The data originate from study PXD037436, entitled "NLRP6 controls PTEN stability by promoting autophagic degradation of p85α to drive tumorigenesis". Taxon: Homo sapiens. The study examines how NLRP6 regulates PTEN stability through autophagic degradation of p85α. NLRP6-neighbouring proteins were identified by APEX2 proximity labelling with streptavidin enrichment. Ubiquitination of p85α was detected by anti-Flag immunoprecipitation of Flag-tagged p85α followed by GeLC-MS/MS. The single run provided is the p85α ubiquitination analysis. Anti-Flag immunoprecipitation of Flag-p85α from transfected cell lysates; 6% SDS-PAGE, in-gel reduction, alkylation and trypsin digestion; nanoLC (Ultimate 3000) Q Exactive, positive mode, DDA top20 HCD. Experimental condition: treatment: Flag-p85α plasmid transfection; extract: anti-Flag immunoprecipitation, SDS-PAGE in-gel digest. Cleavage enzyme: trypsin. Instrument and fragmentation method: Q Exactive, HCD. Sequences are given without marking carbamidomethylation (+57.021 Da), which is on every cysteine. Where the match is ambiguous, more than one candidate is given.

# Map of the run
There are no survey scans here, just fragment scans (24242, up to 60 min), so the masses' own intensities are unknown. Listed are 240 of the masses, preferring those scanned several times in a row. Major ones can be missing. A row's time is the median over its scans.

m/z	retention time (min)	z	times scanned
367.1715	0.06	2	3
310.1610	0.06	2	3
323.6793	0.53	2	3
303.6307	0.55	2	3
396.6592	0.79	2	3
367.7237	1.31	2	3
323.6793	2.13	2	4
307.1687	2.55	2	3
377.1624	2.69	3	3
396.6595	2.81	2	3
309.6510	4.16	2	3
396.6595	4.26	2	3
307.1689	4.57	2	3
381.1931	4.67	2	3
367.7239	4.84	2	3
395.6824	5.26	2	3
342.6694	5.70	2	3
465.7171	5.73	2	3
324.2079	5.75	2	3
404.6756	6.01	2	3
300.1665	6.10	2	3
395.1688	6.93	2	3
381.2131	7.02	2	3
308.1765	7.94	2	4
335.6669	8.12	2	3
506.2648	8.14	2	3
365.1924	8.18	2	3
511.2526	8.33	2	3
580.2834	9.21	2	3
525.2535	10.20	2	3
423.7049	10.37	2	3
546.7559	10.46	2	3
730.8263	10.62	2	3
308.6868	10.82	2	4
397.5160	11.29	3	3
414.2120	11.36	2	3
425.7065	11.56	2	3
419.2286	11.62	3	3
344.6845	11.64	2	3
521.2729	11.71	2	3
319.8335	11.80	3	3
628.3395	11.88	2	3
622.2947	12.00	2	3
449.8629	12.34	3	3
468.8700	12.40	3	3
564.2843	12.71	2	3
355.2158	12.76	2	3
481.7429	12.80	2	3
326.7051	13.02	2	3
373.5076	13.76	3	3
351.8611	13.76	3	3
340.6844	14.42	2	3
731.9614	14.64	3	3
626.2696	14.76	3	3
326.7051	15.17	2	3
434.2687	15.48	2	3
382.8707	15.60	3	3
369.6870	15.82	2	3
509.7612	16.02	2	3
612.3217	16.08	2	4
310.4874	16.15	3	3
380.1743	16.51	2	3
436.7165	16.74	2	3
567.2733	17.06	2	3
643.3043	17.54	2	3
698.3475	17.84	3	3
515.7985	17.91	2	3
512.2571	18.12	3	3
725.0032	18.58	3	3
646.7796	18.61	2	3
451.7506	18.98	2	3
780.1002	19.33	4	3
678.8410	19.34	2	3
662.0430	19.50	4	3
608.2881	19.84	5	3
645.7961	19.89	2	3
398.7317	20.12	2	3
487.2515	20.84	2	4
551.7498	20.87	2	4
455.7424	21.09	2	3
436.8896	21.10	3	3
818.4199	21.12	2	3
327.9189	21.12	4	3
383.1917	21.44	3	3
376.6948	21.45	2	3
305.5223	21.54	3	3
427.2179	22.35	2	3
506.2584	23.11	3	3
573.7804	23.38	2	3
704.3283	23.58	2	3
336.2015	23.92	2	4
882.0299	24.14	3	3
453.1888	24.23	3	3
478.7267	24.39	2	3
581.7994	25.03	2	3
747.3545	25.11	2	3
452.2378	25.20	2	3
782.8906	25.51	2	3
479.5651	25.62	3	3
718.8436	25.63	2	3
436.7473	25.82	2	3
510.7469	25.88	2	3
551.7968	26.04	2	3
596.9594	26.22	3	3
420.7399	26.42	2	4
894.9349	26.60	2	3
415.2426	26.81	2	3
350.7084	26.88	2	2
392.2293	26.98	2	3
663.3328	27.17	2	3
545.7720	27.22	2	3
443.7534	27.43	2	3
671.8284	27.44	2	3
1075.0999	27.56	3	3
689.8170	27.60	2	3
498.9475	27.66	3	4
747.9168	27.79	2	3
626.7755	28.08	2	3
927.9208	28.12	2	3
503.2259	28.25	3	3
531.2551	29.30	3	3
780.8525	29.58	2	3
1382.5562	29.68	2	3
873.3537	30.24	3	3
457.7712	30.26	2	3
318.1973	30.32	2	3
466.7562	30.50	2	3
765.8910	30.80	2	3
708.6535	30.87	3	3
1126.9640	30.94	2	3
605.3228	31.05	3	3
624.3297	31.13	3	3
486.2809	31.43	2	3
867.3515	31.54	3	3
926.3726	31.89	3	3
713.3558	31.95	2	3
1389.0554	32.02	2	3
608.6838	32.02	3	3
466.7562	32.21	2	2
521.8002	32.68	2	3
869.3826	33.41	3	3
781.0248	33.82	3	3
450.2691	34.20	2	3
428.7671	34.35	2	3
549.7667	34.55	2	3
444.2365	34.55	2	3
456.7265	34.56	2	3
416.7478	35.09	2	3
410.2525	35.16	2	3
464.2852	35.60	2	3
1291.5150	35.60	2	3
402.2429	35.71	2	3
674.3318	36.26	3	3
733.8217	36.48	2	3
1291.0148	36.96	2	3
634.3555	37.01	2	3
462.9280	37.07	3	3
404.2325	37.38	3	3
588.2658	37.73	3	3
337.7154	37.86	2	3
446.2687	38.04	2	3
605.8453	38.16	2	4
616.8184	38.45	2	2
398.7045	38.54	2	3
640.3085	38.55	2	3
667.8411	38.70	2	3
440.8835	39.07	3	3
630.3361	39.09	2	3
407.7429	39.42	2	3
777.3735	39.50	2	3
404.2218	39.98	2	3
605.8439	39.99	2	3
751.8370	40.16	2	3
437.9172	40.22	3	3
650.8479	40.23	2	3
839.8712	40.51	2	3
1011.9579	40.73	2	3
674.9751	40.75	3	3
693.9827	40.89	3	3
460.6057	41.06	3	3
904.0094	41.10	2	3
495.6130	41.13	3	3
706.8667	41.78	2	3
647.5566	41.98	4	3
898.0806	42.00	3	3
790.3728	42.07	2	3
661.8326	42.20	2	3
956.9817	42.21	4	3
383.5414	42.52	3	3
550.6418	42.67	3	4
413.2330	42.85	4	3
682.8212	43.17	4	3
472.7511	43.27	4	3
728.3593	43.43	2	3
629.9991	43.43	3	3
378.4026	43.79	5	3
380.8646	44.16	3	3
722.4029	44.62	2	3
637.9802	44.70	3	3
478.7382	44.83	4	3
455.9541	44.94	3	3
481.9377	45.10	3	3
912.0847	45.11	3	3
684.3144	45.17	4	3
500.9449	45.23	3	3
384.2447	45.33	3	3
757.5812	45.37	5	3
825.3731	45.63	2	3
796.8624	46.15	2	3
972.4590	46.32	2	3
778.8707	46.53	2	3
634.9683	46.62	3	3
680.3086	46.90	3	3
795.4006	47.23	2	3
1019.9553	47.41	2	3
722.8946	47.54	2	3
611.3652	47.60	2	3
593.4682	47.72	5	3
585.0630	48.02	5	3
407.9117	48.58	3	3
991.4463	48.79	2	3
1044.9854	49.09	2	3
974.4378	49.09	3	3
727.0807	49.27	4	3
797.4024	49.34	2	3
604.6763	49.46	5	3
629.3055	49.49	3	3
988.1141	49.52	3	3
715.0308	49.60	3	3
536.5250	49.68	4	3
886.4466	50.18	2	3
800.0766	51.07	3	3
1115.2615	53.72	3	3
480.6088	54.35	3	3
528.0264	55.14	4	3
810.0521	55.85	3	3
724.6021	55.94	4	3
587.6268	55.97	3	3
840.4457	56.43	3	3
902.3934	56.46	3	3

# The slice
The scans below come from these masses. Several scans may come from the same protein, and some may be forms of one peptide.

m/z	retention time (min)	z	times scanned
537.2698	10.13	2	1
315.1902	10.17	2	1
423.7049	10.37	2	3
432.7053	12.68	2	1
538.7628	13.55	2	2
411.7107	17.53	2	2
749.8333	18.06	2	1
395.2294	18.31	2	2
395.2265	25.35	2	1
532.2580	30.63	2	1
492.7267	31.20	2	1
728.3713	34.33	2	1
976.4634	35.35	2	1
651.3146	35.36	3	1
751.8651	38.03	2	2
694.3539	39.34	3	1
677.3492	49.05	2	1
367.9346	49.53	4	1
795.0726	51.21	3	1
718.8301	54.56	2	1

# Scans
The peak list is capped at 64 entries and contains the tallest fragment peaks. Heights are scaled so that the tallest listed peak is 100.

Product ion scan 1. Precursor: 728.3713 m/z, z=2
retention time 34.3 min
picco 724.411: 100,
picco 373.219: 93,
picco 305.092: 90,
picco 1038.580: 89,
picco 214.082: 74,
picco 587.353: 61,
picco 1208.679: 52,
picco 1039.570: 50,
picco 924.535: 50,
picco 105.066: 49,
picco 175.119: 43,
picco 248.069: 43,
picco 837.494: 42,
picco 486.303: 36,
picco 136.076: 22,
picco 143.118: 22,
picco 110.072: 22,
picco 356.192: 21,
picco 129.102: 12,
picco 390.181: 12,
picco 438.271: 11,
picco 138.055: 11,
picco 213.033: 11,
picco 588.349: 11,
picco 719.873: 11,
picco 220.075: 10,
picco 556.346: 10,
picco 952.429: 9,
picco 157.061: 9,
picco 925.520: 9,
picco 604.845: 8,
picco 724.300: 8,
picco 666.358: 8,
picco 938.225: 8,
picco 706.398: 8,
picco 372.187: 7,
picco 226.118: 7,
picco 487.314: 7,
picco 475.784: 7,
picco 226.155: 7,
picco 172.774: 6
Likeliest peptide: SCGINSLHTLPTR
Certainty: confident
From: tRNA (34-2'-O)-methyltransferase regulator WDR6 (WDR6, Q9NNW5)
Ions assigned: imm H (110.072) | y1 (175.119) | a2 (220.075) | b2 (248.069) | b3 (305.092) | y3-NH3 (356.192) | int GINS (372.187) | y3 (373.219) | y4 (486.303) | y5 (587.353) | y11^2+ (604.845) | y6-H2O (706.398) | y6 (724.411) | y7 (837.494) | y8 (924.535) | b9-H2O (952.429) | y9 (1038.580) | y11 (1208.679)

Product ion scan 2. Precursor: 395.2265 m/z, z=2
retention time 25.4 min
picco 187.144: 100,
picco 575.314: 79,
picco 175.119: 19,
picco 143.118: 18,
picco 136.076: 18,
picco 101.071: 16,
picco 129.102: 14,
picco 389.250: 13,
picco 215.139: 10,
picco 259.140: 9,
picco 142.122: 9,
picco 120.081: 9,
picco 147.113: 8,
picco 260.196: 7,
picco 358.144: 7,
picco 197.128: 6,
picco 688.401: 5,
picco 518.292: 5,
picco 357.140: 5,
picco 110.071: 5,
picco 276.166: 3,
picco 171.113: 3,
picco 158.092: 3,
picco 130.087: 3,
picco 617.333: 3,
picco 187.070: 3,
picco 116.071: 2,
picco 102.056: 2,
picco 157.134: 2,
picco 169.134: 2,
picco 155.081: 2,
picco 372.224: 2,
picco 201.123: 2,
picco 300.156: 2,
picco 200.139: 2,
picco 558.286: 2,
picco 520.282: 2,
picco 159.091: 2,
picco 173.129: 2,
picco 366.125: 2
Likeliest peptide: TLGEITR
Certainty: confident
From: S phase cyclin A-associated protein in the endoplasmic reticulum (SCAPER, Q9BY12)
Ions assigned: imm E (102.056) | int LG-CO (143.118) | y1-NH3 (158.092) | int LG (171.113) | y1 (175.119) | int GE (187.070) | a2 (187.144) | b2-H2O (197.128) | b2 (215.139) | y2-NH3 (259.140) | y2 (276.166) | int LGE (300.156) | y3-NH3 (372.224) | y3 (389.250) | y4 (518.292) | y5-NH3 (558.286) | y5 (575.314) | y6 (688.401)

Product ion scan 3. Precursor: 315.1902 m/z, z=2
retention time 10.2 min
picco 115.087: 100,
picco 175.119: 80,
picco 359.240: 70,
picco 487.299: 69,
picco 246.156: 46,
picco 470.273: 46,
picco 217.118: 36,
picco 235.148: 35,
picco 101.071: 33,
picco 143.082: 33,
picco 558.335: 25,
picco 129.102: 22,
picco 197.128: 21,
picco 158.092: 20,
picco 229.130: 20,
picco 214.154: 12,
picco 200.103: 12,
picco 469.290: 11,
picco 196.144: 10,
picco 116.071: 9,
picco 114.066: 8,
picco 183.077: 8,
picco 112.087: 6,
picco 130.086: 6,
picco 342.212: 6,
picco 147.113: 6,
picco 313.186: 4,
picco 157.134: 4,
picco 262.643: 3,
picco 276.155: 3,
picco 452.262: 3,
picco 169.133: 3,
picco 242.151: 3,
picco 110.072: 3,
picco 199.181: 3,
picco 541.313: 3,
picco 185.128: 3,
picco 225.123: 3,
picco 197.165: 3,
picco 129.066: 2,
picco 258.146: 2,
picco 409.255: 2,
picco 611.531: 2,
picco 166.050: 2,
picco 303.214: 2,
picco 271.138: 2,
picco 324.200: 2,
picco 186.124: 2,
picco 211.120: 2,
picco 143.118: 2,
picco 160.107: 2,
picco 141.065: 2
Likeliest peptide: AAGAALR
Certainty: leaning
Alternative assignments: AAGALAR [doubtful]
The order of two neighbouring residues is in doubt.
From: tRNA (guanosine(18)-2'-O)-methyltransferase TARBP1 (TARBP1, Q13395), if the peptide is right
Ions assigned (top candidate): int AG-CO (101.071) | imm R-NH3 (112.087) | a2 (115.087) | int AG (129.066) | b2 (143.082) | int AL-CO (157.134) | y1-NH3 (158.092) | y1 (175.119) | int AL (185.128) | b3 (200.103) | b4 (271.138) | int GAAL (313.186) | y3-NH3 (342.212) | y3 (359.240) | y5-NH3 (470.273) | y5 (487.299) | y6-NH3 (541.313) | y6 (558.335)

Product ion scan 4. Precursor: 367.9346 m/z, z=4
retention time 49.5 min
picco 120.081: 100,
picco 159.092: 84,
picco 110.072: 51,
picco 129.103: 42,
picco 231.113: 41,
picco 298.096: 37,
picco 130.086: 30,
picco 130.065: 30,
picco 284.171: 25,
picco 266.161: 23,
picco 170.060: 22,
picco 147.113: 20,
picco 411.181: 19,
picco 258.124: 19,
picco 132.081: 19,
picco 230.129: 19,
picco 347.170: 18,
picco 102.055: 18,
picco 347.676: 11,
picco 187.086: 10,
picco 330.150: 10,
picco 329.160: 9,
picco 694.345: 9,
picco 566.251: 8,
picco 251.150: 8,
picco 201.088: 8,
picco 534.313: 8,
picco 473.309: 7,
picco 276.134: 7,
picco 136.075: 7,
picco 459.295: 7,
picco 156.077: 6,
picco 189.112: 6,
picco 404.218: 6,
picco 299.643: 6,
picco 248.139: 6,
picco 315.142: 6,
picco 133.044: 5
Likeliest peptide: QFAEWICHLHK
Certainty: confident
From: Exosome RNA helicase MTR4 (MTREX, P42285)
Ions assigned: imm E (102.055) | imm H (110.072) | imm F (120.081) | y1-H2O (129.103) | y1-NH3 (130.086) | imm C(cam) (133.044) | y1 (147.113) | imm W (159.092) | int AE (201.088) | a2 (248.139) | int HL (251.150) | b2-H2O (258.124) | y2-H2O (266.161) | b2 (276.134) | y2 (284.171) | int CH (298.096) | b3-H2O (329.160) | b3 (347.170) | y5^2+ (347.676) | y6^2+ (404.218) | int ICH (411.181) | y4 (534.313) | y5 (694.345)

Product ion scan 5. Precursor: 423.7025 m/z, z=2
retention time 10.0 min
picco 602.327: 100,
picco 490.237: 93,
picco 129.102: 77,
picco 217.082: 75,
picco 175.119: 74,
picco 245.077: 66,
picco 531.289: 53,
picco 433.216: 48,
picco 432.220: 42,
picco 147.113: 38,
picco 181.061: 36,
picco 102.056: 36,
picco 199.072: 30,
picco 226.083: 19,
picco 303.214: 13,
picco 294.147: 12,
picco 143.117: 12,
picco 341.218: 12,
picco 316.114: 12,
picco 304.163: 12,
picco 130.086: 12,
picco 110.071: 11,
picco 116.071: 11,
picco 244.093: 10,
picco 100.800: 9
Likeliest peptide: DEAVQER
Certainty: confident
From: S phase cyclin A-associated protein in the endoplasmic reticulum (SCAPER, Q9BY12)
Ions assigned: imm E (102.056) | y1 (175.119) | a2 (217.082) | b2 (245.077) | y2 (304.163) | b3 (316.114) | y3 (432.220) | y4 (531.289) | y5 (602.327)

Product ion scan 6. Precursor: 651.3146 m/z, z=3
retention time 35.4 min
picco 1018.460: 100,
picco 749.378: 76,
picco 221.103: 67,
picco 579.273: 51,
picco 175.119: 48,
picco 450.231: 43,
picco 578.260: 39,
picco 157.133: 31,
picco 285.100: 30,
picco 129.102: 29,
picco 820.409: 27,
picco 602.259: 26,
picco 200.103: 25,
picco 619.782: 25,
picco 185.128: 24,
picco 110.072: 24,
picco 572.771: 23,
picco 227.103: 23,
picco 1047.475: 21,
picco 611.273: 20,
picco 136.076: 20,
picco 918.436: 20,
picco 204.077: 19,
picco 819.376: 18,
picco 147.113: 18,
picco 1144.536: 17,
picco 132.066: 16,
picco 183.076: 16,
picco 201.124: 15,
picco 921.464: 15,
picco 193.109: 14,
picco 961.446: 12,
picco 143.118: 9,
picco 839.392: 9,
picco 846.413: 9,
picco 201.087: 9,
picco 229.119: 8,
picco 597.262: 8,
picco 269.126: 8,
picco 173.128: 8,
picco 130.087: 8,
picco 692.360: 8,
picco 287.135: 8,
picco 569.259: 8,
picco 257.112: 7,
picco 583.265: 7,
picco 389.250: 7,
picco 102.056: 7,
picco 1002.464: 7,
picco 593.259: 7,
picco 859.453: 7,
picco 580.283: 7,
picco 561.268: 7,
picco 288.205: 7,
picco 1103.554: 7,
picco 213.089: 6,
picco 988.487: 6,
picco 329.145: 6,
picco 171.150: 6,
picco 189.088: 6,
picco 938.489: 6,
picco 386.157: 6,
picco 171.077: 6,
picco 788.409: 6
Likeliest peptide: AQSLAEQTSDTAGLESSTR
Certainty: confident
From: Transcriptional repressor NF-X1 (NFX1, Q12986)
Ions assigned: imm E (102.056) | y1 (175.119) | b2-NH3 (183.076) | b2 (200.103) | b3-H2O (269.126) | b3 (287.135) | int AEQ (329.145) | y4 (450.231) | y5-H2O (561.268) | y5 (579.273) | y6 (692.360) | y7 (749.378) | y8 (820.409) | y9 (921.464)

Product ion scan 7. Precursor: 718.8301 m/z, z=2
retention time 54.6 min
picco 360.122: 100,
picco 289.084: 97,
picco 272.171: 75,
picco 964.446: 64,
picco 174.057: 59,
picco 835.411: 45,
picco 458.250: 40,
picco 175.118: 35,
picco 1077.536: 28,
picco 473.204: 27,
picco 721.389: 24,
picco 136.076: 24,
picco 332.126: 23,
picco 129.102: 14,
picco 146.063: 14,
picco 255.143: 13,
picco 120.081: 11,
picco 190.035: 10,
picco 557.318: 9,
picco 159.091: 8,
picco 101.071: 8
Likeliest peptide: [Acetyl]-MDALEDYVWPR
Certainty: confident
From: tRNA (34-2'-O)-methyltransferase regulator WDR6 (WDR6, Q9NNW5)
Ions assigned: imm Y (136.076) | a1 (146.063) | imm W (159.091) | b1 (174.057) | y1 (175.118) | y2-NH3 (255.143) | y2 (272.171) | b2 (289.084) | a3 (332.126) | b3 (360.122) | y3 (458.250) | b4 (473.204) | y4 (557.318) | y6 (835.411) | y7 (964.446) | y8 (1077.536)

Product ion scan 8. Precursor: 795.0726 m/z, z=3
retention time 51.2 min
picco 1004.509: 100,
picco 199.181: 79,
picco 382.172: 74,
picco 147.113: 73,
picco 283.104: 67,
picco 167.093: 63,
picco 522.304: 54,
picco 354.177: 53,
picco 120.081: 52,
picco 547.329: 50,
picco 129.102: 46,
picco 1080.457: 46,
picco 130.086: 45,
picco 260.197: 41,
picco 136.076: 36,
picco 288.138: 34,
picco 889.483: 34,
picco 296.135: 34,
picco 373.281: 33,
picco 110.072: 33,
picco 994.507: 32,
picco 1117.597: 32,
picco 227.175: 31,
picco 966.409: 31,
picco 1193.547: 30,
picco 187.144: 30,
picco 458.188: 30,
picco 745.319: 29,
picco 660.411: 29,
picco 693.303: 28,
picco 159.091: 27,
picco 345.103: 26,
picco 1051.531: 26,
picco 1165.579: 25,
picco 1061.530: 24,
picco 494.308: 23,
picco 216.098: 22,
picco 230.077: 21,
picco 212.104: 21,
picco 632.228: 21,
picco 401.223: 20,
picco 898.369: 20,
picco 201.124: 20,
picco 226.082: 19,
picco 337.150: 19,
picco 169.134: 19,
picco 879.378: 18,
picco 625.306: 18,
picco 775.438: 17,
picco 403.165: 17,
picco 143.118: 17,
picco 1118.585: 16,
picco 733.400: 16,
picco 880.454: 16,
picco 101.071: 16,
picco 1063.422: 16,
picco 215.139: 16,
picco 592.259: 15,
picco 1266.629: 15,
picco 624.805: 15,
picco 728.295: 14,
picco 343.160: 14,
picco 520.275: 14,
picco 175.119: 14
Likeliest peptide: unidentified

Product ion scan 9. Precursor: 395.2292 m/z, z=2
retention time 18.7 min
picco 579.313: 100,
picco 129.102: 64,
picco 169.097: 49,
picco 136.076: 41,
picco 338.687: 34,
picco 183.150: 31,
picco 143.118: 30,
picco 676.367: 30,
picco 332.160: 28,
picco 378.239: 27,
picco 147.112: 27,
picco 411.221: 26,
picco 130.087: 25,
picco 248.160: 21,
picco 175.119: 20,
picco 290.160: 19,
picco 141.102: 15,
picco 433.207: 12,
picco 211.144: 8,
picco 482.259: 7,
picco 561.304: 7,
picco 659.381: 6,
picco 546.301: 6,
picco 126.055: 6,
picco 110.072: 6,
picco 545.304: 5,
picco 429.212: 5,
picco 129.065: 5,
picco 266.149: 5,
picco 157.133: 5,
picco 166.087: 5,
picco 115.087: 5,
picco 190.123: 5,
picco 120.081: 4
Likeliest peptide: LPAM[Oxidation]ITK
Certainty: fairly confident
From: IQ domain-containing protein N (IQCN, Q9H0B3)
Ions assigned: y1-H2O (129.102) | y1-NH3 (130.087) | int PA-CO (141.102) | y1 (147.112) | int PA (169.097) | a2 (183.150) | b2 (211.144) | y2 (248.160) | y5^2+ (290.160) | int AM[Oxidation]I (332.160) | y6^2+ (338.687) | b4 (429.212) | int AM[Oxidation]IT (433.207) | y5-H2O (561.304) | y5 (579.313) | y6 (676.367)

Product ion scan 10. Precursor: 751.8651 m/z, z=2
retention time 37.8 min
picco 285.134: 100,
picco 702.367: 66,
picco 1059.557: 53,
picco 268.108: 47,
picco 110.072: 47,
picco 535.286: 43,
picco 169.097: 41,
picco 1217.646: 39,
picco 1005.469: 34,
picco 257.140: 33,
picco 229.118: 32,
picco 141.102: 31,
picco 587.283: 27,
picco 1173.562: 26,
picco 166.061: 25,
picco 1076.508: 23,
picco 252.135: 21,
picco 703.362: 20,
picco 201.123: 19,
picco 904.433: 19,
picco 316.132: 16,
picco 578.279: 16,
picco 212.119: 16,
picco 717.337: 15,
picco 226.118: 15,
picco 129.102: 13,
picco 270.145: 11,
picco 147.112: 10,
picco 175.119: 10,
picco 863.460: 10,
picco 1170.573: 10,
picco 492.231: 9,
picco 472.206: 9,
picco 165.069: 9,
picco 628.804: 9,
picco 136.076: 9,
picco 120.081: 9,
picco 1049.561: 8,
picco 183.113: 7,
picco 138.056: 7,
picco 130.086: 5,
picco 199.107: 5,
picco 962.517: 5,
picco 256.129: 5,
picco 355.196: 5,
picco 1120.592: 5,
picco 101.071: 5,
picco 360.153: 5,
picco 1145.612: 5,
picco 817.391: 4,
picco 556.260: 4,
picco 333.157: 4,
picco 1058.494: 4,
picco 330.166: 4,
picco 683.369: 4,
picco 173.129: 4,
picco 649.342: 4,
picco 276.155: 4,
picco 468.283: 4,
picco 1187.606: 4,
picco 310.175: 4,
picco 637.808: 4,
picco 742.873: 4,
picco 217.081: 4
Likeliest peptide: LDTPATSDPLSEEK
Certainty: confident
From: E3 ubiquitin-protein ligase RNF10 (RNF10, Q8N5U6)
Ions assigned: y1-H2O (129.102) | y1-NH3 (130.086) | y1 (147.112) | a2 (201.123) | b2 (229.118) | int TPA-H2O (252.135) | int TPA (270.145) | y2 (276.155) | b3 (330.166) | int PATSD (472.206) | y4 (492.231) | int PLSEE (556.260) | y11-H2O^2+ (578.279) | y11^2+ (587.283) | y12-H2O^2+ (628.804) | y12^2+ (637.808) | y6 (702.367) | y7 (817.391) | y8 (904.433) | y9 (1005.469) | y10-H2O (1058.494) | y10 (1076.508) | y11 (1173.562)

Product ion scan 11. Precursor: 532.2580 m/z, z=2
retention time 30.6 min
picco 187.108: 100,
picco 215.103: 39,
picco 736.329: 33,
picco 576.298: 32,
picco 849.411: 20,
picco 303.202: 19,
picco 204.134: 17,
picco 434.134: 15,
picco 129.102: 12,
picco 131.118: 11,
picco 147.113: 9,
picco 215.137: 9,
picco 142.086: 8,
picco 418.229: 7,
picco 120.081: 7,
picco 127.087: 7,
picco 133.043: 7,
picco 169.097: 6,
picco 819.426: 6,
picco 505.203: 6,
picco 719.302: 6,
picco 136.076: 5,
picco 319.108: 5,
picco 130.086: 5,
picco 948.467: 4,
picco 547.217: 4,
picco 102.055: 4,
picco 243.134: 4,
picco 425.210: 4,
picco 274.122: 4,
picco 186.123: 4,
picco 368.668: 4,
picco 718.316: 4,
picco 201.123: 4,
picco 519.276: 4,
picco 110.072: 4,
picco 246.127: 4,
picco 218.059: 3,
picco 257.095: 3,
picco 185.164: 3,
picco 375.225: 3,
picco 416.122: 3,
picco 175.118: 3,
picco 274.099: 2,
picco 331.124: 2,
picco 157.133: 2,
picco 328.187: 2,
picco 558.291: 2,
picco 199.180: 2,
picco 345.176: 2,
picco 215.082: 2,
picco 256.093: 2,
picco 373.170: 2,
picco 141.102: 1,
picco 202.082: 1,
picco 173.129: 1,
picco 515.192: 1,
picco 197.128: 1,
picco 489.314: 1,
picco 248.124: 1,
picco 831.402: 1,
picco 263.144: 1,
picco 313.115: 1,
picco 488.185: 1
Likeliest peptide: DVLCGTDVGK
Certainty: confident
From: Transcriptional repressor NF-X1 (NFX1, Q12986)
Ions assigned: y1-H2O (129.102) | y1-NH3 (130.086) | imm C(cam) (133.043) | y1 (147.113) | y2-H2O (186.123) | a2 (187.108) | y2 (204.134) | b2 (215.103) | int CG (218.059) | int LC-CO (246.127) | int LC (274.122) | y3 (303.202) | int CGT (319.108) | b3 (328.187) | y7^2+ (368.668) | int GTDV (373.170) | y4 (418.229) | y8^2+ (425.210) | int CGTD (434.134) | y5 (519.276) | y6-H2O (558.291) | y6 (576.298) | y7-H2O (718.316) | y7-NH3 (719.302) | y7 (736.329) | y8-H2O (831.402) | y8 (849.411)

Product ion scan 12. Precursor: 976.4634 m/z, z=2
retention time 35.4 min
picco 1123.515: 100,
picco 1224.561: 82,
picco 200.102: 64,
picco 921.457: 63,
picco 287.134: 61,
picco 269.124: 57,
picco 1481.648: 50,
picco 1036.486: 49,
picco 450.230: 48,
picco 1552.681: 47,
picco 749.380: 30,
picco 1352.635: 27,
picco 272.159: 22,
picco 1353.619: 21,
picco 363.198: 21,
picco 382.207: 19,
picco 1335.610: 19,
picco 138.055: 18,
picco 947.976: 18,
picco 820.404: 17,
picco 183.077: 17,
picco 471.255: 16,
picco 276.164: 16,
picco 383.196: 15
The same neutral mass as scan 6, at another charge and at about the same time. The peaks in common include scan 6's b2, b3, y4, y7, y8 and y9.
Likeliest peptide: AQSLAEQTSDTAGLESSTR
Certainty: confident
From: Transcriptional repressor NF-X1 (NFX1, Q12986)
Ions assigned: b2-NH3 (183.077) | b2 (200.102) | b3-H2O (269.124) | int SLA (272.159) | y2 (276.164) | b3 (287.134) | y3 (363.198) | b4-H2O (382.207) | b4-NH3 (383.196) | y4 (450.230) | b5 (471.255) | y7 (749.380) | y8 (820.404) | y9 (921.457) | y10 (1036.486) | y11 (1123.515) | y12 (1224.561) | y13-NH3 (1335.610) | y13 (1352.635) | y14 (1481.648) | y15 (1552.681)

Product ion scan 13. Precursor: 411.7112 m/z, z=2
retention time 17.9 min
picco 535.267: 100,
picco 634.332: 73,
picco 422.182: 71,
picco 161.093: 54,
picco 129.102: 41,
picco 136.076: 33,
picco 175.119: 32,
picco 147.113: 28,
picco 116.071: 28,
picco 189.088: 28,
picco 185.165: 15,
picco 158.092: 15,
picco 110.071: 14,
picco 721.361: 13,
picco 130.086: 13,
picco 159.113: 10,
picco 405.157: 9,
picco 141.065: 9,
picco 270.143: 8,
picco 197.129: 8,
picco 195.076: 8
Likeliest peptide: TSVISCR
Certainty: confident
From: Transcriptional repressor NF-X1 (NFX1, Q12986)
Ions assigned: y1-NH3 (158.092) | a2 (161.093) | y1 (175.119) | b2 (189.088) | b3-H2O (270.143) | y3-NH3 (405.157) | y3 (422.182) | y4 (535.267) | y5 (634.332) | y6 (721.361)

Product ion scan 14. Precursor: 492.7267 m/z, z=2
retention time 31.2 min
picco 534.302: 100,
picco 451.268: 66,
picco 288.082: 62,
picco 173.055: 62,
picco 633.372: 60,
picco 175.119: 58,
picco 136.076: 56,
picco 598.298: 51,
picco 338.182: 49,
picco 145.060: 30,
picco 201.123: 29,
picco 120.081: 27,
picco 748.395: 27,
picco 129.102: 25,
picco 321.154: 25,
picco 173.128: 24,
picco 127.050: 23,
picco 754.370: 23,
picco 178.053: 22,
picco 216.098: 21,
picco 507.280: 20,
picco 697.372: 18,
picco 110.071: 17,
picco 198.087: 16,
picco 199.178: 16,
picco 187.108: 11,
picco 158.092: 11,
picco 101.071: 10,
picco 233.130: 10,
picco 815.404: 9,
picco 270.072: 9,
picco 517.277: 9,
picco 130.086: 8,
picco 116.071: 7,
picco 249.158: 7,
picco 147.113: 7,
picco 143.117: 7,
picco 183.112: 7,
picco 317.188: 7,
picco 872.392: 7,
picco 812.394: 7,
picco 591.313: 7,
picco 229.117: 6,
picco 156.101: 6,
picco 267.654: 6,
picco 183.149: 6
Likeliest peptide: DGDVM[Oxidation]LYR
Certainty: confident
From: tRNA (34-2'-O)-methyltransferase regulator WDR6 (WDR6, Q9NNW5)
Ions assigned: imm Y (136.076) | a2 (145.060) | y1-NH3 (158.092) | b2 (173.055) | y1 (175.119) | b3-H2O (270.072) | b3 (288.082) | y2-NH3 (321.154) | y2 (338.182) | y3 (451.268) | y4-CH4SO (534.302) | y4 (598.298) | y5-CH4SO (633.372) | y5 (697.372) | y6-CH4SO (748.395) | y6 (812.394)

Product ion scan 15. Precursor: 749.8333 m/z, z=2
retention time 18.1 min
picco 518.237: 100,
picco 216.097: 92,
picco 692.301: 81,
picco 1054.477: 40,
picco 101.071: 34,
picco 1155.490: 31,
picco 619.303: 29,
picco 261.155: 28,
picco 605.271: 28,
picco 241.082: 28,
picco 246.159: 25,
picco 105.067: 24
Likeliest peptide: SQQTSFQSSPCNK
Certainty: confident
From: Transcriptional repressor NF-X1 (NFX1, Q12986)
Ions assigned: imm Q (101.071) | b2 (216.097) | y2 (261.155) | y4 (518.237) | y5 (605.271) | y6 (692.301)

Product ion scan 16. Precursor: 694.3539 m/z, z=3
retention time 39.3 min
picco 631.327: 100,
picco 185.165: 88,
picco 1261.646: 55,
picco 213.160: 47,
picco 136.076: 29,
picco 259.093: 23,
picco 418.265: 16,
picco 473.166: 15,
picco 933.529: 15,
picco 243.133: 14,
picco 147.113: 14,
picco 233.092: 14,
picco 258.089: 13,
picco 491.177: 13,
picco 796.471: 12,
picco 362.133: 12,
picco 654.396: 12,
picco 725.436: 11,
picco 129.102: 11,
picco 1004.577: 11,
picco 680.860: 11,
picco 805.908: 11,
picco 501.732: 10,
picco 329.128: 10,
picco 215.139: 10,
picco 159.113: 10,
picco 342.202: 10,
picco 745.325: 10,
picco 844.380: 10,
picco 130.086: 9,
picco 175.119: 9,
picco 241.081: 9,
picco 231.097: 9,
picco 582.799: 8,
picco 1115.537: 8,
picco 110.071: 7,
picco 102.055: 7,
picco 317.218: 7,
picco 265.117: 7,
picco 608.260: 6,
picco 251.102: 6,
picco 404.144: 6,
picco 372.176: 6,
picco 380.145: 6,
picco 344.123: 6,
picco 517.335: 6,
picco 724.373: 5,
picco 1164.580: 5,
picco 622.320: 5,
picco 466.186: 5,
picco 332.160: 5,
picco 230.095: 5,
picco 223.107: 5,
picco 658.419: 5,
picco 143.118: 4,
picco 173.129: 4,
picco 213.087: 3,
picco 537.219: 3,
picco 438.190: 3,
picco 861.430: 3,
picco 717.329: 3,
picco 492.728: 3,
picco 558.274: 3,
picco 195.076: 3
Likeliest peptide: VLEEYSVPCAHAAHVTGLK
Certainty: confident
From: tRNA (34-2'-O)-methyltransferase regulator WDR6 (WDR6, Q9NNW5)
Ions assigned: imm E (102.055) | imm H (110.071) | y1-H2O (129.102) | y1-NH3 (130.086) | imm Y (136.076) | y1 (147.113) | y3^2+ (159.113) | a2 (185.165) | b2 (213.160) | int LE-CO (215.139) | int YS-CO (223.107) | int PC-CO (230.095) | int EE-CO (231.097) | int YS-H2O (233.092) | int EE-H2O (241.081) | int LE (243.133) | int YS (251.102) | int PC (258.089) | int EE (259.093) | y3 (317.218) | int PCA (329.128) | b3 (342.202) | int EYS-H2O (362.133) | int LEE (372.176) | int EYS (380.145) | y4 (418.265) | int PCAH (466.186) | y5 (517.335) | y11^2+ (582.799) | int PCAHAA (608.260) | y12-H2O^2+ (622.320) | y12^2+ (631.327) | y6 (654.396) | y13^2+ (680.860) | y14^2+ (724.373) | y7 (725.436) | y8 (796.471) | y15^2+ (805.908) | y16-H2O^2+ (861.430) | y9 (933.529) | y11 (1164.580) | y12 (1261.646)

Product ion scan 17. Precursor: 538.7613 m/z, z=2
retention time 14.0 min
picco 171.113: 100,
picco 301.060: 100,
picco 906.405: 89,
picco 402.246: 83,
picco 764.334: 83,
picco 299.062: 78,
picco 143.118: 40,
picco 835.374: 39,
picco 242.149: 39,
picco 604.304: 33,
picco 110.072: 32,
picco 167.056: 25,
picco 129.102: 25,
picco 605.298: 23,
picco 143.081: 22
Likeliest peptide: VAAACSDGAVR
Certainty: confident
From: tRNA (34-2'-O)-methyltransferase regulator WDR6 (WDR6, Q9NNW5)
Ions assigned: int AA (143.081) | a2 (143.118) | b2 (171.113) | b3 (242.149) | y4 (402.246) | y6 (604.304) | y7 (764.334) | y8 (835.374) | y9 (906.405)

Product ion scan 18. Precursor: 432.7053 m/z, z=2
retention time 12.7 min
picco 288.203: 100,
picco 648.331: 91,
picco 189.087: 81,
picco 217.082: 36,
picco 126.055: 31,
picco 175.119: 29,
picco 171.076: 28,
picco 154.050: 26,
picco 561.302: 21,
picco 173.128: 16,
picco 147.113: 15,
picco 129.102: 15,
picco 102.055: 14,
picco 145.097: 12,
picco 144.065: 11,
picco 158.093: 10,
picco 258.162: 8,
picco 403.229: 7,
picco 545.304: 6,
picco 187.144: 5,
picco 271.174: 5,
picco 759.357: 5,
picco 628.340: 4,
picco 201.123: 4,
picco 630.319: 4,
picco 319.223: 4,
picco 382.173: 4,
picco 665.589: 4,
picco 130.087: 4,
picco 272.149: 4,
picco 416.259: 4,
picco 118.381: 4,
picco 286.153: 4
Likeliest peptide: SESGTDLR
Certainty: confident
From: Transcriptional repressor NF-X1 (NFX1, Q12986)
Ions assigned: imm E (102.055) | y1-NH3 (158.093) | y1 (175.119) | a2 (189.087) | b2 (217.082) | y2-NH3 (271.174) | y5-H2O^2+ (272.149) | y2 (288.203) | y3 (403.229) | y5 (561.302) | y6-H2O (630.319) | y6 (648.331) | y7-H2O (759.357)

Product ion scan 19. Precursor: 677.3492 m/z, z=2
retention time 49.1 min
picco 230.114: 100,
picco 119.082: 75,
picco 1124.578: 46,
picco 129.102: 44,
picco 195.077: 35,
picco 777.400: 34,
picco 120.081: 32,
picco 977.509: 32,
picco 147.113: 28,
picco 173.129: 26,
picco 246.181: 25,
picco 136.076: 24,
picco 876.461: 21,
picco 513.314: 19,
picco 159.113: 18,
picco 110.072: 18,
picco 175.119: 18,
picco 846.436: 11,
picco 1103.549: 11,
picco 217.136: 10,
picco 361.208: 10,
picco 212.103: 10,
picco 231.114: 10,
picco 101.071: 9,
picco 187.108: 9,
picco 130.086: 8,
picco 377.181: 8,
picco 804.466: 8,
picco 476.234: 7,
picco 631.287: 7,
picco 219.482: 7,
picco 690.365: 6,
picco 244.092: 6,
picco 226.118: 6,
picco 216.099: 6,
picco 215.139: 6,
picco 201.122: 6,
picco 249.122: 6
Likeliest peptide: TQFTVSTLDDVK
Certainty: confident
From: S phase cyclin A-associated protein in the endoplasmic reticulum (SCAPER, Q9BY12)
Ions assigned: imm Q (101.071) | imm F (120.081) | y1-H2O (129.102) | y1-NH3 (130.086) | y1 (147.113) | int VS-CO (159.113) | int TV-CO (173.129) | int VS (187.108) | int TV (201.122) | b2-H2O (212.103) | int TL (215.139) | b2 (230.114) | int FT-H2O (231.114) | y2 (246.181) | int FT (249.122) | y3 (361.208) | b3 (377.181) | y4 (476.234) | y6 (690.365) | y7 (777.400) | y8 (876.461) | y9 (977.509) | y10 (1124.578)

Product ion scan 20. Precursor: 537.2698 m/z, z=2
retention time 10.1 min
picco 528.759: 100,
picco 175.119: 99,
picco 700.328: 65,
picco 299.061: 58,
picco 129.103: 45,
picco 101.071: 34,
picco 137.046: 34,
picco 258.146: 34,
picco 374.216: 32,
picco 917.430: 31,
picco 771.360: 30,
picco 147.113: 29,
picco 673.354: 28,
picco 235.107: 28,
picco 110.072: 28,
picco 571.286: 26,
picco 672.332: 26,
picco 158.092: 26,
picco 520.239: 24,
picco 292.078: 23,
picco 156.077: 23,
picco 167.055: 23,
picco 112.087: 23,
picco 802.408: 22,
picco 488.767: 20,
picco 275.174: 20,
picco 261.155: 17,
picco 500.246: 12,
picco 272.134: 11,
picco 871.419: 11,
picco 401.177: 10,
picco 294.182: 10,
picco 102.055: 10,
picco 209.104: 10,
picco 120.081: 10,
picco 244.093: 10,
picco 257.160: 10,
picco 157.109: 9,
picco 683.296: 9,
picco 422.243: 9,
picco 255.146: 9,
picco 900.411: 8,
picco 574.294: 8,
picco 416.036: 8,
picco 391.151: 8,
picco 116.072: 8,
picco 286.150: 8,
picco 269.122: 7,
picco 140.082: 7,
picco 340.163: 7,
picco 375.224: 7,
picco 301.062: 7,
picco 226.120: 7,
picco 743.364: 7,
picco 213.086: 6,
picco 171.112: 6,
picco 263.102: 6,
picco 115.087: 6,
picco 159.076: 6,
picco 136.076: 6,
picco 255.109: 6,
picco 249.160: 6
Likeliest peptide: RDEVAEAQR
Certainty: confident
From: E3 ubiquitin-protein ligase RNF10 (RNF10, Q8N5U6)
Ions assigned: imm Q (101.071) | imm E (102.055) | imm R-NH3 (112.087) | y1-H2O (157.109) | y1-NH3 (158.092) | int VA (171.112) | y1 (175.119) | b2-NH3 (255.109) | b2 (272.134) | b5^2+ (286.150) | y3 (374.216) | b3 (401.177) | b4 (500.246) | precursor-NH3^2+ (528.759) | b5 (571.286) | y5 (574.294) | a6 (672.332) | y6 (673.354) | b6-NH3 (683.296) | b6 (700.328) | a7 (743.364) | b7 (771.360) | y7 (802.408) | y8-NH3 (900.411) | y8 (917.430)

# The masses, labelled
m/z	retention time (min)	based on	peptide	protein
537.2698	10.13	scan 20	RDEVAEAQR	RNF10
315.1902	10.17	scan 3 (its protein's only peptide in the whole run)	AAGAALR (uncertain)	TARBP1, if the peptide is right (rests on one peptide)
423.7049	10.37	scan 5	DEAVQER	SCAPER
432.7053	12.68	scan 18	SESGTDLR	NFX1
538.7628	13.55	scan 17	VAAACSDGAVR	WDR6
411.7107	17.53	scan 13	TSVISCR	NFX1
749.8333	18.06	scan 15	SQQTSFQSSPCNK	NFX1
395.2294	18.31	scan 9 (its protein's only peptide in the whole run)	LPAM[Oxidation]ITK	IQCN (rests on one peptide)
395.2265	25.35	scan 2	TLGEITR	SCAPER
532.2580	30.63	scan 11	DVLCGTDVGK	NFX1
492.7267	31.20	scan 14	DGDVM[Oxidation]LYR	WDR6
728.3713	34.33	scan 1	SCGINSLHTLPTR	WDR6
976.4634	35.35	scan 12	AQSLAEQTSDTAGLESSTR	NFX1
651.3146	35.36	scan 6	AQSLAEQTSDTAGLESSTR	NFX1
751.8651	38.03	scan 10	LDTPATSDPLSEEK	RNF10
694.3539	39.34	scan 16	VLEEYSVPCAHAAHVTGLK	WDR6
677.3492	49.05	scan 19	TQFTVSTLDDVK	SCAPER
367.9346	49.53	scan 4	QFAEWICHLHK	MTREX
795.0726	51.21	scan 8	no label	-
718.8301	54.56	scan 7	[Acetyl]-MDALEDYVWPR	WDR6

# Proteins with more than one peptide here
- Scans 1, 7, 14, 16 and 17: 5 peptides of tRNA (34-2'-O)-methyltransferase regulator WDR6 (WDR6, Q9NNW5). These scans cover residues 1-11, 676-683, 879-889, 980-992 and 1034-1052 of its 1121 residues.
- Scans 2, 5 and 19: 3 peptides of S phase cyclin A-associated protein in the endoplasmic reticulum (SCAPER, Q9BY12). These scans cover residues 344-355, 670-676 and 935-941 of its 1400 residues.
- Scans 6, 11, 12, 13, 15 and 18: 5 peptides of Transcriptional repressor NF-X1 (NFX1, Q12986). These scans cover residues 82-94, 121-147, 539-548 and 656-662 of its 1120 residues.
- Scans 10 and 20: 2 peptides of E3 ubiquitin-protein ligase RNF10 (RNF10, Q8N5U6). These scans cover residues 116-124 and 776-789 of its 811 residues.